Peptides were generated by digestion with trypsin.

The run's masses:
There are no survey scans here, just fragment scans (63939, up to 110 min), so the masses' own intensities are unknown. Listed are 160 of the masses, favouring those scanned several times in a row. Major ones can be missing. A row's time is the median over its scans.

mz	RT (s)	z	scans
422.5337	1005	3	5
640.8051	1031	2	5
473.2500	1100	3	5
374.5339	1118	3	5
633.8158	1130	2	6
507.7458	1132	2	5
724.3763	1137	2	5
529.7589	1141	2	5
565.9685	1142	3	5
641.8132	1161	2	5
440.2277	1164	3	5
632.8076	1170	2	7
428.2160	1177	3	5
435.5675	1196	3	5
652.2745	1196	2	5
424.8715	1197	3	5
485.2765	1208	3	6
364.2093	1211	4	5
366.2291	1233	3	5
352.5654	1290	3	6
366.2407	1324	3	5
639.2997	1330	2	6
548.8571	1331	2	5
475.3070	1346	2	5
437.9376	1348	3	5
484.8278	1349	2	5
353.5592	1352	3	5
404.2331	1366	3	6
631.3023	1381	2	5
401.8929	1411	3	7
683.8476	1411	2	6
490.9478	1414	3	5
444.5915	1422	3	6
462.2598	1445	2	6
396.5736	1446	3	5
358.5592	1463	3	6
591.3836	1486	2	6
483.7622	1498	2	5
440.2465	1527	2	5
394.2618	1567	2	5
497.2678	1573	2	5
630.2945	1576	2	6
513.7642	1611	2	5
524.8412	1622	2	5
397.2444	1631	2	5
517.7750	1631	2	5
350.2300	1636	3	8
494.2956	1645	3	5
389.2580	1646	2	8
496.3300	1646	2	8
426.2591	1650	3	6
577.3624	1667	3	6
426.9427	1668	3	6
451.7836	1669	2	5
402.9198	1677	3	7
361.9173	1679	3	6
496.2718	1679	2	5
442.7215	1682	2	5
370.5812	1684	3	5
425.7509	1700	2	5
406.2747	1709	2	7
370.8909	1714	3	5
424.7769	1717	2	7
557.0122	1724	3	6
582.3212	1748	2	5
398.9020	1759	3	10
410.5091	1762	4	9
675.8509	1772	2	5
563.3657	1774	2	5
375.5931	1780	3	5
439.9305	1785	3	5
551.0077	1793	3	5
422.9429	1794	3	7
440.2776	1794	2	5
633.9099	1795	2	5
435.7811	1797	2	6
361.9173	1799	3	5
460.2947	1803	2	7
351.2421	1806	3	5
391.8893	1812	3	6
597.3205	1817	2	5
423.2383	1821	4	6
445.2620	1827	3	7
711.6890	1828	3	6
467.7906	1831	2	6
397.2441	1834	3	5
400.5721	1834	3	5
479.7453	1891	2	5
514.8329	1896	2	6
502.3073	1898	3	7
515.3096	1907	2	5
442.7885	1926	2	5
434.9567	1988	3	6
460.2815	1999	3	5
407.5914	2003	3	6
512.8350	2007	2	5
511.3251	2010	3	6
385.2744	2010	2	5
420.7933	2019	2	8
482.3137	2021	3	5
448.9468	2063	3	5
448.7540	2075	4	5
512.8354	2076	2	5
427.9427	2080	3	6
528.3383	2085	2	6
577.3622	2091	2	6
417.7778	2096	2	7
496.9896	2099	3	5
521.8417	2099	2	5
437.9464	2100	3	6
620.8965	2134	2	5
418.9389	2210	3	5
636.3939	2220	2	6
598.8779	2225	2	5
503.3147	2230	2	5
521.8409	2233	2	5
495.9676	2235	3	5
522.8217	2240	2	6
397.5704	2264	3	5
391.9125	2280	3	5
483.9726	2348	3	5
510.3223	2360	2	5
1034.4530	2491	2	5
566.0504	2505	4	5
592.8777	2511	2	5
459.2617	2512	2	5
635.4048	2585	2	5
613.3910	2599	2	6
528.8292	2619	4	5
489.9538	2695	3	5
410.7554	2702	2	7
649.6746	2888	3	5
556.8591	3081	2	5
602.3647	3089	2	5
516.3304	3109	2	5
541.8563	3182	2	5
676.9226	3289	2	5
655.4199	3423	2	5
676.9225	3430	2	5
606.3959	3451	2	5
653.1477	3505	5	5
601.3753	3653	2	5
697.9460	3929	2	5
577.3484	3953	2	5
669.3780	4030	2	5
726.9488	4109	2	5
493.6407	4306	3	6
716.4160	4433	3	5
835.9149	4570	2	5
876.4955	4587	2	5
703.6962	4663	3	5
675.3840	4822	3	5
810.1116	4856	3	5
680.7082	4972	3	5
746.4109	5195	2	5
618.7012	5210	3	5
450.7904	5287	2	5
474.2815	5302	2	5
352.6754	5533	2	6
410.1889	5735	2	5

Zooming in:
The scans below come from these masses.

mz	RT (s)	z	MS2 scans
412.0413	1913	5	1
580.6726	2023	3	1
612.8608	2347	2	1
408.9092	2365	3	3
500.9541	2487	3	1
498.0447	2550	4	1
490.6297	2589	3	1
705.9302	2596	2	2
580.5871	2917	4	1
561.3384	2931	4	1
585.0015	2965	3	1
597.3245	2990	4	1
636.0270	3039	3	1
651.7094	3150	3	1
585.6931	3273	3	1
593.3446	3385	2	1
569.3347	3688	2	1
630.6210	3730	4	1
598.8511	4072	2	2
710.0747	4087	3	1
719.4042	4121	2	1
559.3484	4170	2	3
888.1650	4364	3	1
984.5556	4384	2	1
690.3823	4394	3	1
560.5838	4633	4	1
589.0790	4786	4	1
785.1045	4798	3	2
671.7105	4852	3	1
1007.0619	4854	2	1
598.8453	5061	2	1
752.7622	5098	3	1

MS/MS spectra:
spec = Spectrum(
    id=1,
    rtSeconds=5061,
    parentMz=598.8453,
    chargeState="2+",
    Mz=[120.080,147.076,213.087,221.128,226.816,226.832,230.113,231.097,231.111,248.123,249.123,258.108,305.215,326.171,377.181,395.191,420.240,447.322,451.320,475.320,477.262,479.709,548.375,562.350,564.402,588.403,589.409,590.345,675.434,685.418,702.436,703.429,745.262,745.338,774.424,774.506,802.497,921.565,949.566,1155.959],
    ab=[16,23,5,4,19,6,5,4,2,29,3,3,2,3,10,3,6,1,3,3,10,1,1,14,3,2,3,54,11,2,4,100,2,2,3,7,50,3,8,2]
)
Annotation:
y1 +Q	147.08
y2 +T	248.12
y3 +F	395.19
b1 +(+304.21)-D	420.24
b2 +G	477.26
b3 +L	590.35
b4 +L	703.43
b5 +V	802.50
b6 +F	949.57
y2-H2O	230.11
y2-NH3	231.10
y3-H2O	377.18
b4-H2O	685.42
a3	562.35
a4	675.43
a5	774.51
a6	921.57
int(FT-CO)	221.13
int(FT-H2O)	231.11
int(FT)	249.12
immonium F	120.08
whole tag	305.22
Suggested sequence: (+304.21)-DGLLVFTQ (prob. 99%)

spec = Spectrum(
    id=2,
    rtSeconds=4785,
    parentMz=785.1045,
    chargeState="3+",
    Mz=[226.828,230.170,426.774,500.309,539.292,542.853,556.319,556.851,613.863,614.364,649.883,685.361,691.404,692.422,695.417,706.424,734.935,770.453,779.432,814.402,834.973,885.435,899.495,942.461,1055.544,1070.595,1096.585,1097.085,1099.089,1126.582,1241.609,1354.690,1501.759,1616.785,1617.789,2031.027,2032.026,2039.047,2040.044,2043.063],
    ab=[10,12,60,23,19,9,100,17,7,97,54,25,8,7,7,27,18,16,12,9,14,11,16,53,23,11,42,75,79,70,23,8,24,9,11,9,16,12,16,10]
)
Annotation:
y5	556.32
y6 +E	685.36
y7 +E	814.40
y8 +A	885.44
y9 +G	942.46
y10 +L	1055.54
y11 +A	1126.58
y12 +D	1241.61
y13 +L	1354.69
y14 +F	1501.76
y15 +D	1616.79
b2++ +(+304.21)-K(+304.21)D	426.77
b3++ +F	500.31
b4++ +L	556.85
b5++ +D	614.36
b6++ +A	649.88
b7++ +L	706.42
b8++ +G	734.94
b9++ +A	770.45
b10++ +E	834.97
b11++ +E	899.50
y5-NH3	539.29
p-NH3+++	779.43
y15 iso1	1617.79
Suggested sequence: (+304.21)-K(+304.21)DFLDALGAEEPGLNR (prob. 99%)

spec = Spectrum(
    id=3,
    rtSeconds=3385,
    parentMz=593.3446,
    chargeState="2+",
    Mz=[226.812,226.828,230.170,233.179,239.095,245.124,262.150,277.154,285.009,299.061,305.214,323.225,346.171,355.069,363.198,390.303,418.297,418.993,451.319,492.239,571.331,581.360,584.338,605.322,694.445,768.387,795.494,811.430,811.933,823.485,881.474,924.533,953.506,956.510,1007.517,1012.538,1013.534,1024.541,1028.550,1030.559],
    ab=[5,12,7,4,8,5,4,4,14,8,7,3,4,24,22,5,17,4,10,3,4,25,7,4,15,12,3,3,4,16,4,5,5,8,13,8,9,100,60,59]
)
Annotation:
y2 +SR	262.15
y3 +T	363.20
y4 +E	492.24
y5 +L	605.32
y6 +Y	768.39
b1 +(+304.21)-L	418.30
b2 +Y	581.36
b3 +L	694.45
b4 +E	823.49
b5 +T	924.53
y2-NH3	245.12
y3-NH3	346.17
a1	390.30
a4	795.49
p-H2O++	584.34
whole tag	305.21
Suggested sequence: (+304.21)-LYLETSR (prob. 99%)

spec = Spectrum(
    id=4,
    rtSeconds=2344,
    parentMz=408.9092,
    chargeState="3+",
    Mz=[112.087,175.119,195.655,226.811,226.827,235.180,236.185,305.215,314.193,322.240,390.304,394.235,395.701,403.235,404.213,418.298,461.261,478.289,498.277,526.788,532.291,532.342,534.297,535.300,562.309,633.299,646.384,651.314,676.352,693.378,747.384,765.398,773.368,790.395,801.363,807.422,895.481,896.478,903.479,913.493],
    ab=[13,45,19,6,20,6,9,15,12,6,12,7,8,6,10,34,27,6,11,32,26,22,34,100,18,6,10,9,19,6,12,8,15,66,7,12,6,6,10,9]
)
Annotation:
y1 +R	175.12
y3 +FR	478.29
y5 +NT	693.38
y6 +N	807.42
y6++	404.21
b1 +(+304.21)-I	418.30
b2 +N	532.34
b3 +N	646.38
y2-NH3	314.19
y3-NH3	461.26
y4-NH3	562.31
y5-NH3	676.35
y6-NH3	790.40
y6-NH3++	395.70
a1	390.30
p-NH3+++	403.24
immonium R-NH3	112.09
whole tag	305.22
Suggested sequence: (+304.21)-INNTFRR (prob. 99%)

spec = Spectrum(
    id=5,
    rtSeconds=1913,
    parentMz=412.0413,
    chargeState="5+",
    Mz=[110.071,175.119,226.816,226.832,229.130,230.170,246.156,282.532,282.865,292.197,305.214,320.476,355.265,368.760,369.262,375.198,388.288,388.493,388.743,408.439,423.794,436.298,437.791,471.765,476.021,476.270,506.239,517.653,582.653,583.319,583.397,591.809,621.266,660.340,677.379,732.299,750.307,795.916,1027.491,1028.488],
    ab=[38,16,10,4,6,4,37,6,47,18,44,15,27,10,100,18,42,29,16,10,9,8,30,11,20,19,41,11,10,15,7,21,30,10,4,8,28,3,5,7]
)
Annotation:
y1 +R	175.12
y2 +A	246.16
y3 +E	375.20
y4 +M	506.24
y5 +D	621.27
y6 +E	750.31
y7++ +K(+304.21)	591.81
y8++ +H	660.34
b1++ +(+304.21)-K(+304.21)	369.26
b2++ +H	437.79
b2+++	292.20
b3+++ +K(+304.21)	436.30
b5+++ +ED	517.65
y2-NH3	229.13
y6-H2O	732.30
p-H2O^5	408.44
int(K(+304.21)ED)	677.38
immonium H	110.07
whole tag	305.21
Suggested sequence: (+304.21)-K(+304.21)HK(+304.21)EDMEAR (prob. 99%)

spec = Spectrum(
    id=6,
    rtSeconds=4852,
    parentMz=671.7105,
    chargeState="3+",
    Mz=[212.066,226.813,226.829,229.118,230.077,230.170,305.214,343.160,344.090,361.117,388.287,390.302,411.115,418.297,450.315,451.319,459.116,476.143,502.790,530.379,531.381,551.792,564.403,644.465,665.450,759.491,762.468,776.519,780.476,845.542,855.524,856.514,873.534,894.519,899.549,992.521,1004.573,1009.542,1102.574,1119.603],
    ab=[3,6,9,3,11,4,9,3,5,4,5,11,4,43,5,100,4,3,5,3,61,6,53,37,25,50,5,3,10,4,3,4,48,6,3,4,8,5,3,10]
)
Annotation:
y1 +K(+304.21)	451.32
y2 +L	564.40
y3 +T	665.45
y4 +D	780.48
y5 +N	894.52
y6 +D	1009.54
b1 +(+304.21)-I	418.30
b2 +L	531.38
b3 +L	644.47
b4 +D	759.49
b5 +N	873.53
b6 +M	1004.57
b7 +D	1119.60
y4-H2O	762.47
y6-NH3	992.52
b5-H2O	855.52
b5-NH3	856.51
b7-NH3	1102.57
a1	390.30
a5	845.54
int(LD)	229.12
int(DN)	230.08
int(LDN)	343.16
int(DNM)	361.12
int(DNMD)	476.14
whole tag	305.21
Suggested sequence: (+304.21)-ILLDNMDNDTLK(+304.21) (prob. 99%)

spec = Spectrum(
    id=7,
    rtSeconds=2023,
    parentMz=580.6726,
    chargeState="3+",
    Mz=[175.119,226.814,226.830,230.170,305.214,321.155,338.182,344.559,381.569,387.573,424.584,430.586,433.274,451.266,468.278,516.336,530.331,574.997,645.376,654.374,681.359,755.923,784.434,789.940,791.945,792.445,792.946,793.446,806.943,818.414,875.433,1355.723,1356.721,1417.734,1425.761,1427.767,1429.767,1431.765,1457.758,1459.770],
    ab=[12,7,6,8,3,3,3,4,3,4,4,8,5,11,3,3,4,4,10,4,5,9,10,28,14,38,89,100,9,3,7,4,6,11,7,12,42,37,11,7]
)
Annotation:
y1 +R	175.12
y2 +Y	338.18
y3 +L	451.27
y5 +TE	681.36
y6 +H	818.41
y7 +G	875.43
y8++ +K(+304.21)	654.37
b1 +(+304.21)-Q	433.27
b4++ +K(+304.21)GH	530.33
b6++ +TE	645.38
y2-NH3	321.16
p-NH3+++	575.00
whole tag	305.21
Suggested sequence: (+304.21)-QK(+304.21)GHTELYR (prob. 90%)

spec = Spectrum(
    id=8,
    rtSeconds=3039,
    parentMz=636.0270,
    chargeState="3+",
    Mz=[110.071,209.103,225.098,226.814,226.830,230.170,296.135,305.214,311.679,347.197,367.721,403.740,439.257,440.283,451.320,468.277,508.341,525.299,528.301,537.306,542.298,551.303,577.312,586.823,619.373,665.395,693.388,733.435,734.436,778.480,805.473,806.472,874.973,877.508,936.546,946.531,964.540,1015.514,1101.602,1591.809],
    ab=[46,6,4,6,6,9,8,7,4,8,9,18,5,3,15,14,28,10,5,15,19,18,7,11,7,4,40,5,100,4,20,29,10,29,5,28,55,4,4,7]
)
Annotation:
y1 +K(+304.21)	451.32
y2 +G	508.34
y4 +PQ(+0.98)	734.44
y4++	367.72
y5 +A	805.47
b1 +(+304.21)-Y	468.28
b2 +G	525.30
b4 +PA	693.39
b5 +L	806.47
b6 +A	877.51
b7 +S	964.54
b8 +H	1101.60
b8++	551.30
b9++ +A	586.82
y3-H2O	619.37
b7-H2O	946.53
b8-H2O++	542.30
a1	440.28
a4	665.40
a5	778.48
a7	936.55
int(HA)	209.10
int(SH)	225.10
int(ASH)	296.14
int(PALASH)	577.31
immonium H	110.07
whole tag	305.21
Suggested sequence: (+304.21)-YGPALASHAPQ(+0.98)GK(+304.21) (prob. 95%)

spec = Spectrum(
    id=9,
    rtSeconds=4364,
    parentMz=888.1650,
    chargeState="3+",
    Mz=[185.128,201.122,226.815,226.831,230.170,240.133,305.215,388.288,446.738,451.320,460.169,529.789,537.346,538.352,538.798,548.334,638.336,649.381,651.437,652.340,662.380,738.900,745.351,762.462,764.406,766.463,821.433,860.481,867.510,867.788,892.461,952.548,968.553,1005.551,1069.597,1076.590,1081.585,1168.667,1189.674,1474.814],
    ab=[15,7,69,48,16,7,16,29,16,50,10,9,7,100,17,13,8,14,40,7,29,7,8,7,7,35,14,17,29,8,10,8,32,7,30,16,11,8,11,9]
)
Annotation:
y1 +K(+304.21)	451.32
y2 +S	538.35
y3 +I	651.44
y4 +D	766.46
y5 +T	867.51
y6 +T	968.55
y7 +T	1069.60
y8 +V	1168.67
b2 +LA	185.13
b8	1076.59
b8++	538.80
b9 +L	1189.67
b8-H2O++	529.79
b12-H2O++	738.90
int(TV)	201.12
int(DK(+304.21))	548.33
int(TDK(+304.21))	649.38
int(DTDK(+304.21))	764.41
whole tag	305.22
Suggested sequence: LAAGDTDK(+304.21)LFGTVTTTDISK(+304.21) (prob. 99%)

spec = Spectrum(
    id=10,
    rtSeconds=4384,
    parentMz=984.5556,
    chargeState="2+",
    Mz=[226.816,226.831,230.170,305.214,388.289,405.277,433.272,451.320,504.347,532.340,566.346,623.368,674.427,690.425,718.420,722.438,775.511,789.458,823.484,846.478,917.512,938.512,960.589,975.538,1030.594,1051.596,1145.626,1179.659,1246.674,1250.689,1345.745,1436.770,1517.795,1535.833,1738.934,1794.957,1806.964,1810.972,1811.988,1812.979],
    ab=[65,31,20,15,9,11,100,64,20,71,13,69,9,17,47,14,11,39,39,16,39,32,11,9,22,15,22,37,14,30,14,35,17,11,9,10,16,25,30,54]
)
Annotation:
y1 +K(+304.21)	451.32
y2 +D	566.35
y3 +G	623.37
y4 +V	722.44
y5 +T	823.48
y6 +D	938.51
y7 +I	1051.60
y9 +GA	1179.66
y10 +A	1250.69
y11 +W	1436.77
y12 +V	1535.83
b1 +(+304.21)-Q	433.27
b2 +V	532.34
b3 +W	718.42
b4 +A	789.46
b5 +G	846.48
b6 +A	917.51
b7 +I	1030.59
b8 +D	1145.63
b9 +T	1246.67
b10 +V	1345.75
b12 +GD	1517.80
a1	405.28
a2	504.35
a3	690.43
whole tag	305.21
Suggested sequence: (+304.21)-QVWAGAIDTVGDK(+304.21) (prob. 99%)

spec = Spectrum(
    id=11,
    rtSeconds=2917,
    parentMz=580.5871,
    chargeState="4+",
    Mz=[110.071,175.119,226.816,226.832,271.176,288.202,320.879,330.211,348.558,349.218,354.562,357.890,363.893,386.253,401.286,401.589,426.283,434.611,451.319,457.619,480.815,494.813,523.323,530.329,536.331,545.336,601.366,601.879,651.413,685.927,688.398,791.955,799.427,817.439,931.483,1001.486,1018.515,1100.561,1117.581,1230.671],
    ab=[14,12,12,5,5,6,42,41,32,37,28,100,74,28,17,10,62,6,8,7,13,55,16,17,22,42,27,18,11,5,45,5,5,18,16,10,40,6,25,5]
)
Annotation:
y1 +R	175.12
y2 +I	288.20
y3 +I	401.29
y4 +E	530.33
y5 +A	601.37
y6 +S	688.40
y7 +E	817.44
y8 +N	931.48
y9 +S	1018.52
y10 +V	1117.58
y11 +I	1230.67
b2++ +(+304.21)-K(+304.21)N	426.28
b3++ +H	494.81
b3+++	330.21
b4++ +T	545.34
b4+++	363.89
b5++ +I	601.88
b5+++	401.59
b6++ +V	651.41
b6+++	434.61
y2-NH3	271.18
y7-H2O	799.43
y9-NH3	1001.49
y10-NH3	1100.56
b4-H2O++	536.33
b7-H2O++	685.93
immonium H	110.07
Suggested sequence: (+304.21)-K(+304.21)NHTIVSNESAEIIR (prob. 99%)

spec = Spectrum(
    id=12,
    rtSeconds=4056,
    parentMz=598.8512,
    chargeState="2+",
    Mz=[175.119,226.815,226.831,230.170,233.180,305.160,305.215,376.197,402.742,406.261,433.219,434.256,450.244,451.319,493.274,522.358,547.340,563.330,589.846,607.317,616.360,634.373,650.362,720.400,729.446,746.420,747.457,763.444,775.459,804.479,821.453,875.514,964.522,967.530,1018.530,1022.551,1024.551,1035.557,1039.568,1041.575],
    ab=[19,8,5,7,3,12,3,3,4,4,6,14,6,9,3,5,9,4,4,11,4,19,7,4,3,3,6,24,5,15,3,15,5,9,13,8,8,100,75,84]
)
Annotation:
y1 +R	175.12
y4 +GAF	450.24
y5 +I	563.33
y6 +S	650.36
y7 +I	763.44
b1 +(+304.21)-E	434.26
b2 +I	547.34
b3 +S	634.37
b4 +I	747.46
b5 +G	804.48
b6 +A	875.51
y2-NH3	305.16
y3-NH3	376.20
y4-NH3	433.22
y7-NH3	746.42
b3-H2O	616.36
b4-H2O	729.45
a1	406.26
p-H2O++	589.85
whole tag	305.22
Suggested sequence: (+304.21)-EISIGAFR (prob. 99%)

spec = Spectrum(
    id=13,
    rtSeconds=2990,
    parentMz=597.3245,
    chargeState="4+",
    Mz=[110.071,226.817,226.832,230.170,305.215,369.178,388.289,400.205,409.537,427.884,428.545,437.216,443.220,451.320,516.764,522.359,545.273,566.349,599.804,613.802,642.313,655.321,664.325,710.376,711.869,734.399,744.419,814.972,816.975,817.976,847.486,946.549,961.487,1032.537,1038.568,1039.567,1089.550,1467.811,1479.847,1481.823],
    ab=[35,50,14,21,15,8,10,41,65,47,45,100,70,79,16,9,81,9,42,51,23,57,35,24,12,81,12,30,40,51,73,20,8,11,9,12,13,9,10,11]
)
Annotation:
y1 +K(+304.21)	451.32
y4 +N(-17.03)GE	734.40
y5 +I	847.49
y6 +V	946.55
b4	710.38
b6 +HN	961.49
b7++ +A	516.76
b8 +G	1089.55
b8++	545.27
b9++ +H	613.80
b9+++	409.54
b10++ +T	664.33
b10+++	443.22
b10-H2O++	655.32
b11-H2O++	711.87
immonium H	110.07
whole tag	305.22
Suggested sequence: (+304.21)-YQGGHNAGHTLVIN(-17.03)GEK(+304.21) (prob. 70%)

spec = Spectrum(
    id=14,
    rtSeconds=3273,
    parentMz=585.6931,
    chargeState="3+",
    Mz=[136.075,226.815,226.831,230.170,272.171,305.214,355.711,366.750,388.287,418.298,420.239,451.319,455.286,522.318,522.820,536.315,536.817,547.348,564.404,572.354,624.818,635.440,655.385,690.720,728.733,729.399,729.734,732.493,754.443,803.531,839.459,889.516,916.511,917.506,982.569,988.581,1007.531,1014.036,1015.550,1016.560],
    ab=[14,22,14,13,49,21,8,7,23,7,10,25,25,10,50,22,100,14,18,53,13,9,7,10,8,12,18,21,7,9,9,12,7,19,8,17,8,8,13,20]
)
Annotation:
y1 +K(+304.21)	451.32
y2 +L	564.40
y3 +A	635.44
y4 +P	732.49
y4++	366.75
y5 +A	803.53
b3++ +YNK(+304.21)	355.71
b4 +E	839.46
immonium Y	136.08
whole tag	305.21
Suggested sequence: YNK(+304.21)EIAPALK(+304.21) (prob. 99%)

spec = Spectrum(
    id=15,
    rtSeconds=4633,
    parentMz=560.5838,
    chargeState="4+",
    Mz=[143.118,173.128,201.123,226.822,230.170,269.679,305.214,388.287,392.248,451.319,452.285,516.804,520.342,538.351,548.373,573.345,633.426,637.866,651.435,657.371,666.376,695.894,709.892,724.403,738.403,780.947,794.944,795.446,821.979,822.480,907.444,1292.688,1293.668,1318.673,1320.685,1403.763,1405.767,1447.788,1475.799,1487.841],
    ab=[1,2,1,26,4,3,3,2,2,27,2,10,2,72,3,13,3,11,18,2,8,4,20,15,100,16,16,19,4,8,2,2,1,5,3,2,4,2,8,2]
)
Annotation:
y1 +K(+304.21)	451.32
y2 +S	538.35
y2++	269.68
y3 +L	651.44
b1 +(+304.21)-S	392.25
b5++	452.29
b6++ +E	516.80
b7++ +I	573.35
b8++ +E	637.87
b9++ +G	666.38
b10++ +S	709.89
b11 +G	1475.80
b11++	738.40
b12++ +I	794.94
y2-H2O	520.34
y3-H2O	633.43
y11-H2O	1447.79
y11-H2O++	724.40
b9-H2O++	657.37
int(LS-CO)	173.13
int(LS)	201.12
whole tag	305.21
b12++ iso1	795.45
Suggested sequence: (+304.21)-SLLREEIEGSGILSK(+304.21) (prob. 99%)

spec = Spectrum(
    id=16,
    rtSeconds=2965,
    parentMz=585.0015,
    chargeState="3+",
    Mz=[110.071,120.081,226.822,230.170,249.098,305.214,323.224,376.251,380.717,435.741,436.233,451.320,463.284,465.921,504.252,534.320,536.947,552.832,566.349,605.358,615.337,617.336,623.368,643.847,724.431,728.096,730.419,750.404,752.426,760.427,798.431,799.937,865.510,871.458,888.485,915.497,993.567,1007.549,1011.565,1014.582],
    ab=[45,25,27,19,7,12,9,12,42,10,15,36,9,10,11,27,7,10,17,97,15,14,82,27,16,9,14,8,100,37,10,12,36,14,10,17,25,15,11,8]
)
Annotation:
y1 +K(+304.21)	451.32
y2 +D	566.35
y3 +G	623.37
y4 +H	760.43
y4++	380.72
y5 +Q	888.49
b1 +(+304.21)-A	376.25
b2 +S	463.28
b3 +A	534.32
b4 +A	605.36
b5 +F	752.43
b6 +I	865.51
b7 +Q	993.57
y5-NH3	871.46
y5-H2O++	435.74
y5-NH3++	436.23
a5	724.43
immonium H	110.07
immonium F	120.08
whole tag	305.21
Suggested sequence: (+304.21)-ASAAFIQHGDK(+304.21) (prob. 99%)

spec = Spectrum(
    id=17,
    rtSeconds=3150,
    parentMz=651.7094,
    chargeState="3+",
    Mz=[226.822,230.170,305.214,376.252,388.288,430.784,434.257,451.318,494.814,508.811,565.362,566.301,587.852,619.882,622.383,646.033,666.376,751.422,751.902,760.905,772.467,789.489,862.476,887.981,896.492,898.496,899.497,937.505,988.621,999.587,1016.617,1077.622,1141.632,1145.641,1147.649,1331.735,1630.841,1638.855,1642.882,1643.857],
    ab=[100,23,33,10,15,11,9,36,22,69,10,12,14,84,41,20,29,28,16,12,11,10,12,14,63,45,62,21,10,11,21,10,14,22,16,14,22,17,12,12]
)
Annotation:
y1 +K(+304.21)	451.32
y2 +N	565.36
y3 +G	622.38
y4 +E	751.42
y5 +W	937.51
b4	789.49
b6 +VQ	1016.62
b6++	508.81
b8 +WE	1331.74
b8++	666.38
b10++ +GN	751.90
b4-NH3	772.47
b6-NH3	999.59
a6	988.62
p-NH3+++	646.03
whole tag	305.21
Suggested sequence: (+304.21)-RISQVQWEGNK(+304.21) (prob. 99%)

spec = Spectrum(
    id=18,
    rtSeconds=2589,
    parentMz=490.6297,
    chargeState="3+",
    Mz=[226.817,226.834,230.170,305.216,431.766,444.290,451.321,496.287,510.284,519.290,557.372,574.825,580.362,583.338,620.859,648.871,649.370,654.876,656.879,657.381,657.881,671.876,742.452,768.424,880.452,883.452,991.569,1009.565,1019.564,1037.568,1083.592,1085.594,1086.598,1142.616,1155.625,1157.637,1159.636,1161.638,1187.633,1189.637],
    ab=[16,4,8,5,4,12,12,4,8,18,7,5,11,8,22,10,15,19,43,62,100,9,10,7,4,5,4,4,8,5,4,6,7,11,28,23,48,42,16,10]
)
Annotation:
y1 +K(+304.21)	451.32
y2 +E	580.36
y4 +GM	768.42
y6 +IQ	1009.57
b6	1019.56
b6++	510.28
y6-H2O++	496.29
b2-NH3	557.37
b4-NH3	742.45
a6	991.57
whole tag	305.22
Suggested sequence: (+304.21)-RIQGMEK(+304.21) (prob. 90%)

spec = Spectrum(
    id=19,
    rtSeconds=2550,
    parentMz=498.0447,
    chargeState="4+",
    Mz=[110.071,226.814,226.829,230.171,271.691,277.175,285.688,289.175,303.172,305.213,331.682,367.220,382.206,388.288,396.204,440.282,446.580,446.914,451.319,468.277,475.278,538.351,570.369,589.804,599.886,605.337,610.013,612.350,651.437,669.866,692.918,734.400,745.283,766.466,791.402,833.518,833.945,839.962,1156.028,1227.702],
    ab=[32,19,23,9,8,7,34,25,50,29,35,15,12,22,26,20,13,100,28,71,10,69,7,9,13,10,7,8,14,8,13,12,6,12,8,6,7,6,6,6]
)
Annotation:
y1 +K(+304.21)	451.32
y2 +S	538.35
y3 +I	651.44
y4 +D	766.47
y5++ +K(+304.21)	599.89
y7++ +GE	692.92
b1 +(+304.21)-Y	468.28
b2 +H	605.34
b2++	303.17
b3++ +G	331.68
b4 +E	791.40
b4++	396.20
b5++ +K(+304.21)	612.35
b6++ +D	669.87
b6+++	446.91
a1	440.28
int(GEK(+304.21)D)	734.40
immonium H	110.07
whole tag	305.21
Suggested sequence: (+304.21)-YHGEK(+304.21)DISK(+304.21) (prob. 99%)

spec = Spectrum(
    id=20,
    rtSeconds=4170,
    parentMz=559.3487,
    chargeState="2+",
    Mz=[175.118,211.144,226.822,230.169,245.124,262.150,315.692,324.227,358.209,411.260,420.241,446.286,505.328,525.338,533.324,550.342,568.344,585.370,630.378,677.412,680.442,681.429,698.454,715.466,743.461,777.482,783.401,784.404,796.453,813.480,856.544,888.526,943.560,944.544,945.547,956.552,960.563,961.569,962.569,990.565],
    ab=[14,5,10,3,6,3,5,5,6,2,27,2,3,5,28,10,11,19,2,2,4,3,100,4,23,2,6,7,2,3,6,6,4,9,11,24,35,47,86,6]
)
Annotation:
y1 +R	175.12
y2 +S	262.15
y5 +PLL	585.37
y6 +I	698.45
b1 +(+304.21)-D	420.24
b2 +I	533.32
b3 +P	630.38
b4 +L	743.46
b5 +L	856.54
y2-NH3	245.12
y3-NH3	358.21
y5-NH3	568.34
y6-H2O	680.44
y6-NH3	681.43
a2	505.33
a4	715.47
p-H2O++	550.34
int(IP)	211.14
int(IPL)	324.23
int(PLLS)	411.26
Suggested sequence: (+304.21)-DIPLLSR (prob. 95%)

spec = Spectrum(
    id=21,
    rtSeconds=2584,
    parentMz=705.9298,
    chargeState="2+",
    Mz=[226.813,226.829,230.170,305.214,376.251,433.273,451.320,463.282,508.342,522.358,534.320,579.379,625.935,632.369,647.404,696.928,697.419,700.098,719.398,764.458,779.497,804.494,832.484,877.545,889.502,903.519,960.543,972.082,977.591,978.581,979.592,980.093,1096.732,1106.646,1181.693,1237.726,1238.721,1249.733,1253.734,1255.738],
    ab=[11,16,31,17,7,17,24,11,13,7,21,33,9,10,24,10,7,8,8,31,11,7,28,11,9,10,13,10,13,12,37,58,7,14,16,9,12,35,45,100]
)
Annotation:
y1 +K(+304.21)	451.32
y2 +A	522.36
y3 +G	579.38
y5 +GQ	764.46
y6 +L	877.55
b2 +(+304.21)-GT	463.28
b3 +A	534.32
b4 +L	647.40
b6 +GQ	832.48
b7 +G	889.50
b8 +A	960.54
a6	804.49
p-H2O++	696.93
p-NH3++	697.42
whole tag	305.21
Suggested sequence: (+304.21)-GTALGQGAK(+304.21) (prob. 99%)

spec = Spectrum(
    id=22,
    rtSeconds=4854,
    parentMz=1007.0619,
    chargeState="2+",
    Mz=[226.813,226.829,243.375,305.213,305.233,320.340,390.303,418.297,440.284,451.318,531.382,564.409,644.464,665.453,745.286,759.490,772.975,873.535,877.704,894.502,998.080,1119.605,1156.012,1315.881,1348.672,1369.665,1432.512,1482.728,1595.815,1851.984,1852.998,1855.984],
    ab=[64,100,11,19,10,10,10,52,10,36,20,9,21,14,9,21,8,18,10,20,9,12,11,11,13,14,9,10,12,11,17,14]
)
Same neutral mass as scan 6, at another charge and at about the same time. The peaks in common include that scan's b2, b3, b4, b5, b7, y1, y2 and y3.
Annotation:
y1 +K(+304.21)	451.32
y2 +L	564.41
y3 +T	665.45
y9	1369.67
y10 +L	1482.73
y11 +L	1595.82
b1 +(+304.21)-I	418.30
b2 +L	531.38
b3 +L	644.46
b4 +D	759.49
b5 +N	873.54
b7 +MD	1119.61
b9 +ND	1348.67
a1	390.30
whole tag	305.21
Suggested sequence: (+304.21)-ILLDNMDNDTLK(+304.21) (prob. 99%)

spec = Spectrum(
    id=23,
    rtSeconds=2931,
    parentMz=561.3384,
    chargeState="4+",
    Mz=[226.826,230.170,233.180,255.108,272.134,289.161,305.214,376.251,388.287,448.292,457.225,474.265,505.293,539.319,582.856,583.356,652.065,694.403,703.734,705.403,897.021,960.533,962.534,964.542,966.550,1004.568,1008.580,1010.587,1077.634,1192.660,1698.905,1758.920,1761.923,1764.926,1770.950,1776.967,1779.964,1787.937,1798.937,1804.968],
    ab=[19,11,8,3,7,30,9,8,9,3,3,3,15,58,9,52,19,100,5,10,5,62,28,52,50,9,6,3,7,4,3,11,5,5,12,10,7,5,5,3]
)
Annotation:
y2 +NR	289.16
y5 +NK(+304.21)E	964.54
y6 +L	1077.63
y6++	539.32
y7 +D	1192.66
b1 +(+304.21)-A	376.25
b2 +E	505.29
b5++ +IK(+304.21)D	583.36
b9+++	652.07
y2-NH3	272.13
y5-NH3++	474.27
whole tag	305.21
Suggested sequence: (+304.21)-AEIK(+304.21)DLNK(+304.21)ENR (prob. 99%)

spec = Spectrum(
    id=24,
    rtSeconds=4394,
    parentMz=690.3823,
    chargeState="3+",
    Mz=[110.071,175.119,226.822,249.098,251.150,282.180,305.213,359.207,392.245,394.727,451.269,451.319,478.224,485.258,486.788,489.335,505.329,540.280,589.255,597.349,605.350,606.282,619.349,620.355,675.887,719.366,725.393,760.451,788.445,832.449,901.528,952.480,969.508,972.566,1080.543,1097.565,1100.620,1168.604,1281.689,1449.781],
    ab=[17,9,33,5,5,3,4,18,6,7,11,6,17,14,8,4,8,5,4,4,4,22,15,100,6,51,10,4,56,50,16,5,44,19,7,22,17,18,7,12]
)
Annotation:
y1 +R	175.12
y4 +SSE	478.22
y5 +Q	606.28
y6 +L	719.37
y7 +L	832.45
y8 +H	969.51
y8++	485.26
y9 +Q	1097.57
y10 +A	1168.60
y11 +L	1281.69
y13 +PA	1449.78
y13++	725.39
b1 +(+304.21)-S	392.25
b2 +L	505.33
b3 +D	620.36
b5 +PA	788.45
b6 +L	901.53
b7 +A	972.57
b8 +Q	1100.62
b9++ +H	619.35
b10++ +L	675.89
y5-NH3	589.26
y8-NH3	952.48
y9-NH3	1080.54
y9-H2O++	540.28
a5	760.45
int(HL)	251.15
int(PAL)	282.18
immonium H	110.07
whole tag	305.21
Suggested sequence: (+304.21)-SLDPALAQHLLQSSER (prob. 99%)

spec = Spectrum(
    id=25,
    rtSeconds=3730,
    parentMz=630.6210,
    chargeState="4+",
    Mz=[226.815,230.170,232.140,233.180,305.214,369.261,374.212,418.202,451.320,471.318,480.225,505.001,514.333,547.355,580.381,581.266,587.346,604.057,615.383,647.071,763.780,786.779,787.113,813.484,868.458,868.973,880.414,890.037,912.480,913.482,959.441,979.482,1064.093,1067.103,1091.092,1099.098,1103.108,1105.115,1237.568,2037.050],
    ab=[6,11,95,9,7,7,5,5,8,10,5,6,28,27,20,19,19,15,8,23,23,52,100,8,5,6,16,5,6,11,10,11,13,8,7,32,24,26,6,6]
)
Annotation:
y2 +GR	232.14
y4 +AD	418.20
y5 +Y	581.27
y8 +VAE	880.41
y9 +V	979.48
y11 +EE	1237.57
b1++ +(+304.21)-K(+304.21)	369.26
b4+++ +LK(+304.21)E	471.32
b5+++ +E	514.33
b6+++ +V	547.36
b7+++ +V	580.38
b8+++ +A	604.06
b9+++ +E	647.07
whole tag	305.21
Suggested sequence: (+304.21)-K(+304.21)LK(+304.21)EEVVAEYADGR (prob. 99%)

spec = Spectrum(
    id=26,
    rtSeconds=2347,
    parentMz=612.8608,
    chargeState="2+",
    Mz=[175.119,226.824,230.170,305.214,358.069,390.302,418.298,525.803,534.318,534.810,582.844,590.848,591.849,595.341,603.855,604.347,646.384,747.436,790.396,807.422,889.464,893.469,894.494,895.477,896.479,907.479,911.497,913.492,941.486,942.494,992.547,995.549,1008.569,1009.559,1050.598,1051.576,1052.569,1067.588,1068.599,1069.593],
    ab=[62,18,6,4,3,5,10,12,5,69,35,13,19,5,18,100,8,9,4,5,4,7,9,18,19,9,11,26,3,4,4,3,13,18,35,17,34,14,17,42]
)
The same neutral mass as scan 4, at another charge and at about the same time. Shared peaks include that scan's b1, b3, y1 and y6.
Annotation:
y1 +R	175.12
y6	807.42
b1 +(+304.21)-I	418.30
b3 +NN	646.38
b4 +T	747.44
b5 +F	894.49
b6 +R	1050.60
b6++	525.80
y6-NH3	790.40
a1	390.30
p-H2O++	603.86
p-NH3++	604.35
whole tag	305.21
Suggested sequence: (+304.21)-INNTFRR (prob. 95%)

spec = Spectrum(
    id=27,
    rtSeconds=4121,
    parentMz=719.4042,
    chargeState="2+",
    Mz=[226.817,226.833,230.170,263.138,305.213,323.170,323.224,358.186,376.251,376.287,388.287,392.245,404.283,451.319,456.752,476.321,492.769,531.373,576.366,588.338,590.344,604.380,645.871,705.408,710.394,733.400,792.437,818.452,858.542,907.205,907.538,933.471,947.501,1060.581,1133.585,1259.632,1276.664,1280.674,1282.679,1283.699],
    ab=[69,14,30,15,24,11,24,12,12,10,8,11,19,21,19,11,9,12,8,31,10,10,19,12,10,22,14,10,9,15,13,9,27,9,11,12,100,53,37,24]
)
Annotation:
y2 +PF	263.14
y6	733.40
y8 +AE	933.47
b1 +(+304.21)-S	392.25
b3 +IA	576.37
b4 +E	705.41
b5 +S	792.44
b8++ +LNR	588.34
p-H2O++	710.39
whole tag	305.21
Suggested sequence: (+304.21)-SIAESLNRPF (prob. 99%)

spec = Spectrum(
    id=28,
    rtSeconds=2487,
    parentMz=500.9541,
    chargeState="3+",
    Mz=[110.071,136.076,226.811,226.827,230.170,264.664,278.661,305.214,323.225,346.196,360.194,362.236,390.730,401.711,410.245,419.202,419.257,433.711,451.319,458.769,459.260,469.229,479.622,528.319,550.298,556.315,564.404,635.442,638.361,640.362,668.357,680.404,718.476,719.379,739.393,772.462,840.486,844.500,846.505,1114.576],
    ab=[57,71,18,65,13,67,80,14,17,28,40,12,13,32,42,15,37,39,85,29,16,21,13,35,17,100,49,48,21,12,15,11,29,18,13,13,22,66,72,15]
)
Annotation:
y1 +K(+304.21)	451.32
y2 +L	564.40
y3 +A	635.44
b1 +(+304.21)-G	362.24
b2 +G	419.26
b3 +H	556.32
b3++	278.66
b4 +Y	719.38
b4++	360.19
b5++ +M(+15.99)	433.71
b6++ +A	469.23
y4-CH4SO	718.48
a3	528.32
p-CH4SO+++	479.62
immonium H	110.07
immonium Y	136.08
whole tag	305.21
Suggested sequence: (+304.21)-GGHYM(+15.99)ALK(+304.21) (prob. 99%)

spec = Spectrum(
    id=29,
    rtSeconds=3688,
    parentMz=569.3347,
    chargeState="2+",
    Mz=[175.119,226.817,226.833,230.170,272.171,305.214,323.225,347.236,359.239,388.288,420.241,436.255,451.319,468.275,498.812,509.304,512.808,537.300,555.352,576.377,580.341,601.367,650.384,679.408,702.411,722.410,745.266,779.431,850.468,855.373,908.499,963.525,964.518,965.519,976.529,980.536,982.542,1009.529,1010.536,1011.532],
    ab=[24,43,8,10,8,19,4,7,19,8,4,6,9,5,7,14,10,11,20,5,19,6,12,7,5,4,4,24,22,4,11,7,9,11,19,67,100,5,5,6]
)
Annotation:
y1 +R	175.12
y3 +AI	359.24
y5 +LE	601.37
y6 +T	702.41
b1 +(+304.21)-M	436.26
b2 +T	537.30
b3 +L	650.38
b4 +E	779.43
b5 +A	850.47
a2	509.30
whole tag	305.21
Suggested sequence: (+304.21)-MTLEAIR (prob. 99%)

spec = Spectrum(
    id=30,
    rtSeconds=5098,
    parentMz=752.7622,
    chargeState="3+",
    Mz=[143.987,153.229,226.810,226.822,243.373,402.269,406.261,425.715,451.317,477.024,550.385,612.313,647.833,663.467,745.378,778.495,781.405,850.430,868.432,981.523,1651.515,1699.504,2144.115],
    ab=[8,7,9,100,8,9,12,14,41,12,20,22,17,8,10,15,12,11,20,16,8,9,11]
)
Annotation:
y1 +K(+304.21)	451.32
y2 +V	550.39
y3 +L	663.47
y4 +D	778.50
b1 +(+304.21)-T	406.26
b4 +PYD	781.41
b5 +S	868.43
b6 +L	981.52
b5-H2O	850.43
Suggested sequence: (+304.21)-TPYDSLNQAALDLVK(+304.21) (prob. 99%)

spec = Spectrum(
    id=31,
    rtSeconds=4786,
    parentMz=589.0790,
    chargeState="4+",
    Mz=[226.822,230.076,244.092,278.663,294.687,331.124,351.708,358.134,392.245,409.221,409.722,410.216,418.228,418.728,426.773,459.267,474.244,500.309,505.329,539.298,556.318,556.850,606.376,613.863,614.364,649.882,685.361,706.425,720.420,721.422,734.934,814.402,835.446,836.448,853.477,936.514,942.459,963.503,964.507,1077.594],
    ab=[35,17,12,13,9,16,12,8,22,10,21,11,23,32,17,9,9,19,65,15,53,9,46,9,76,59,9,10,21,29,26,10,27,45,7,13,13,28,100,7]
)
The same neutral mass as scan 2, at another charge and at about the same time. Shared peaks include that scan's b5++, b6++, b7++, b8++, y5, y6, y7 and y9.
Annotation:
y4	459.27
y5 +P	556.32
y5++	278.66
y6 +E	685.36
y7 +E	814.40
y9 +GA	942.46
b2++ +(+304.21)-K(+304.21)D	426.77
b3++ +F	500.31
b4++ +L	556.85
b5++ +D	614.36
b6++ +A	649.88
b7++ +L	706.43
b8++ +G	734.93
y5-NH3	539.30
Suggested sequence: (+304.21)-K(+304.21)DFLDALGAEEPGLNR (prob. 99%)

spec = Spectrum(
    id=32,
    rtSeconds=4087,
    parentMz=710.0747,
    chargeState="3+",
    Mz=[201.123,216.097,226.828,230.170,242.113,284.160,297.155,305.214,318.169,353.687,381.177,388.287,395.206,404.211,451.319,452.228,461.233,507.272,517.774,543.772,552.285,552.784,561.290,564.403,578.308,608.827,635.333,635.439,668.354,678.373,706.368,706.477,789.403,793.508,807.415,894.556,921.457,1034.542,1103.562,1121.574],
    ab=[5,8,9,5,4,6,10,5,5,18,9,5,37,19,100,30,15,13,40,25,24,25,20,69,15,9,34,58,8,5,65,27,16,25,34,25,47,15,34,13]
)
Annotation:
y1 +K(+304.21)	451.32
y2 +L	564.40
y3 +A	635.44
y4 +A	706.48
y5 +S	793.51
y6 +T	894.56
b2 +(+304.21)-SD	507.27
b3 +A	578.31
b4 +G	635.33
b5 +A	706.37
b6 +T	807.42
b7 +N	921.46
b8 +L	1034.54
b9 +S	1121.57
b6-H2O	789.40
b9-H2O	1103.56
a5	678.37
int(LS)	201.12
int(TN)	216.10
whole tag	305.21
Suggested sequence: (+304.21)-SDAGATNLSITSAALK(+304.21) (prob. 99%)

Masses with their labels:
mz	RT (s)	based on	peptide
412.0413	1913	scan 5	(+304.21)-K(+304.21)HK(+304.21)EDMEAR
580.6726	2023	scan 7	(+304.21)-QK(+304.21)GHTELYR
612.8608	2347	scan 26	(+304.21)-INNTFRR
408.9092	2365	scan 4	(+304.21)-INNTFRR
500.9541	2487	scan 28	(+304.21)-GGHYM(+15.99)ALK(+304.21)
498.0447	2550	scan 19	(+304.21)-YHGEK(+304.21)DISK(+304.21)
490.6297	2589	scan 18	(+304.21)-RIQGMEK(+304.21)
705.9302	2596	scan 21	(+304.21)-GTALGQGAK(+304.21)
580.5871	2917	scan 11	(+304.21)-K(+304.21)NHTIVSNESAEIIR
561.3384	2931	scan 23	(+304.21)-AEIK(+304.21)DLNK(+304.21)ENR
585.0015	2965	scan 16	(+304.21)-ASAAFIQHGDK(+304.21)
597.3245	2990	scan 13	(+304.21)-YQGGHNAGHTLVIN(-17.03)GEK(+304.21) (uncertain)
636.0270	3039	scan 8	(+304.21)-YGPALASHAPQ(+0.98)GK(+304.21)
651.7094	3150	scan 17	(+304.21)-RISQVQWEGNK(+304.21)
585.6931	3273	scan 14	YNK(+304.21)EIAPALK(+304.21)
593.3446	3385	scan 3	(+304.21)-LYLETSR
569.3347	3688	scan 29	(+304.21)-MTLEAIR
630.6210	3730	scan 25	(+304.21)-K(+304.21)LK(+304.21)EEVVAEYADGR
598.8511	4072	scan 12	(+304.21)-EISIGAFR
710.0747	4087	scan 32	(+304.21)-SDAGATNLSITSAALK(+304.21)
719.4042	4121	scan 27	(+304.21)-SIAESLNRPF
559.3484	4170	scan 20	(+304.21)-DIPLLSR
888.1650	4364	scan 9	LAAGDTDK(+304.21)LFGTVTTTDISK(+304.21)
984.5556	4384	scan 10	(+304.21)-QVWAGAIDTVGDK(+304.21)
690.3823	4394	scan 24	(+304.21)-SLDPALAQHLLQSSER
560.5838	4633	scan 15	(+304.21)-SLLREEIEGSGILSK(+304.21)
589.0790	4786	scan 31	(+304.21)-K(+304.21)DFLDALGAEEPGLNR
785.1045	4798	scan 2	(+304.21)-K(+304.21)DFLDALGAEEPGLNR
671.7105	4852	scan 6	(+304.21)-ILLDNMDNDTLK(+304.21)
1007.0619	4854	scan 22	(+304.21)-ILLDNMDNDTLK(+304.21)
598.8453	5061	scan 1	(+304.21)-DGLLVFTQ
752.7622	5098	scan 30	(+304.21)-TPYDSLNQAALDLVK(+304.21)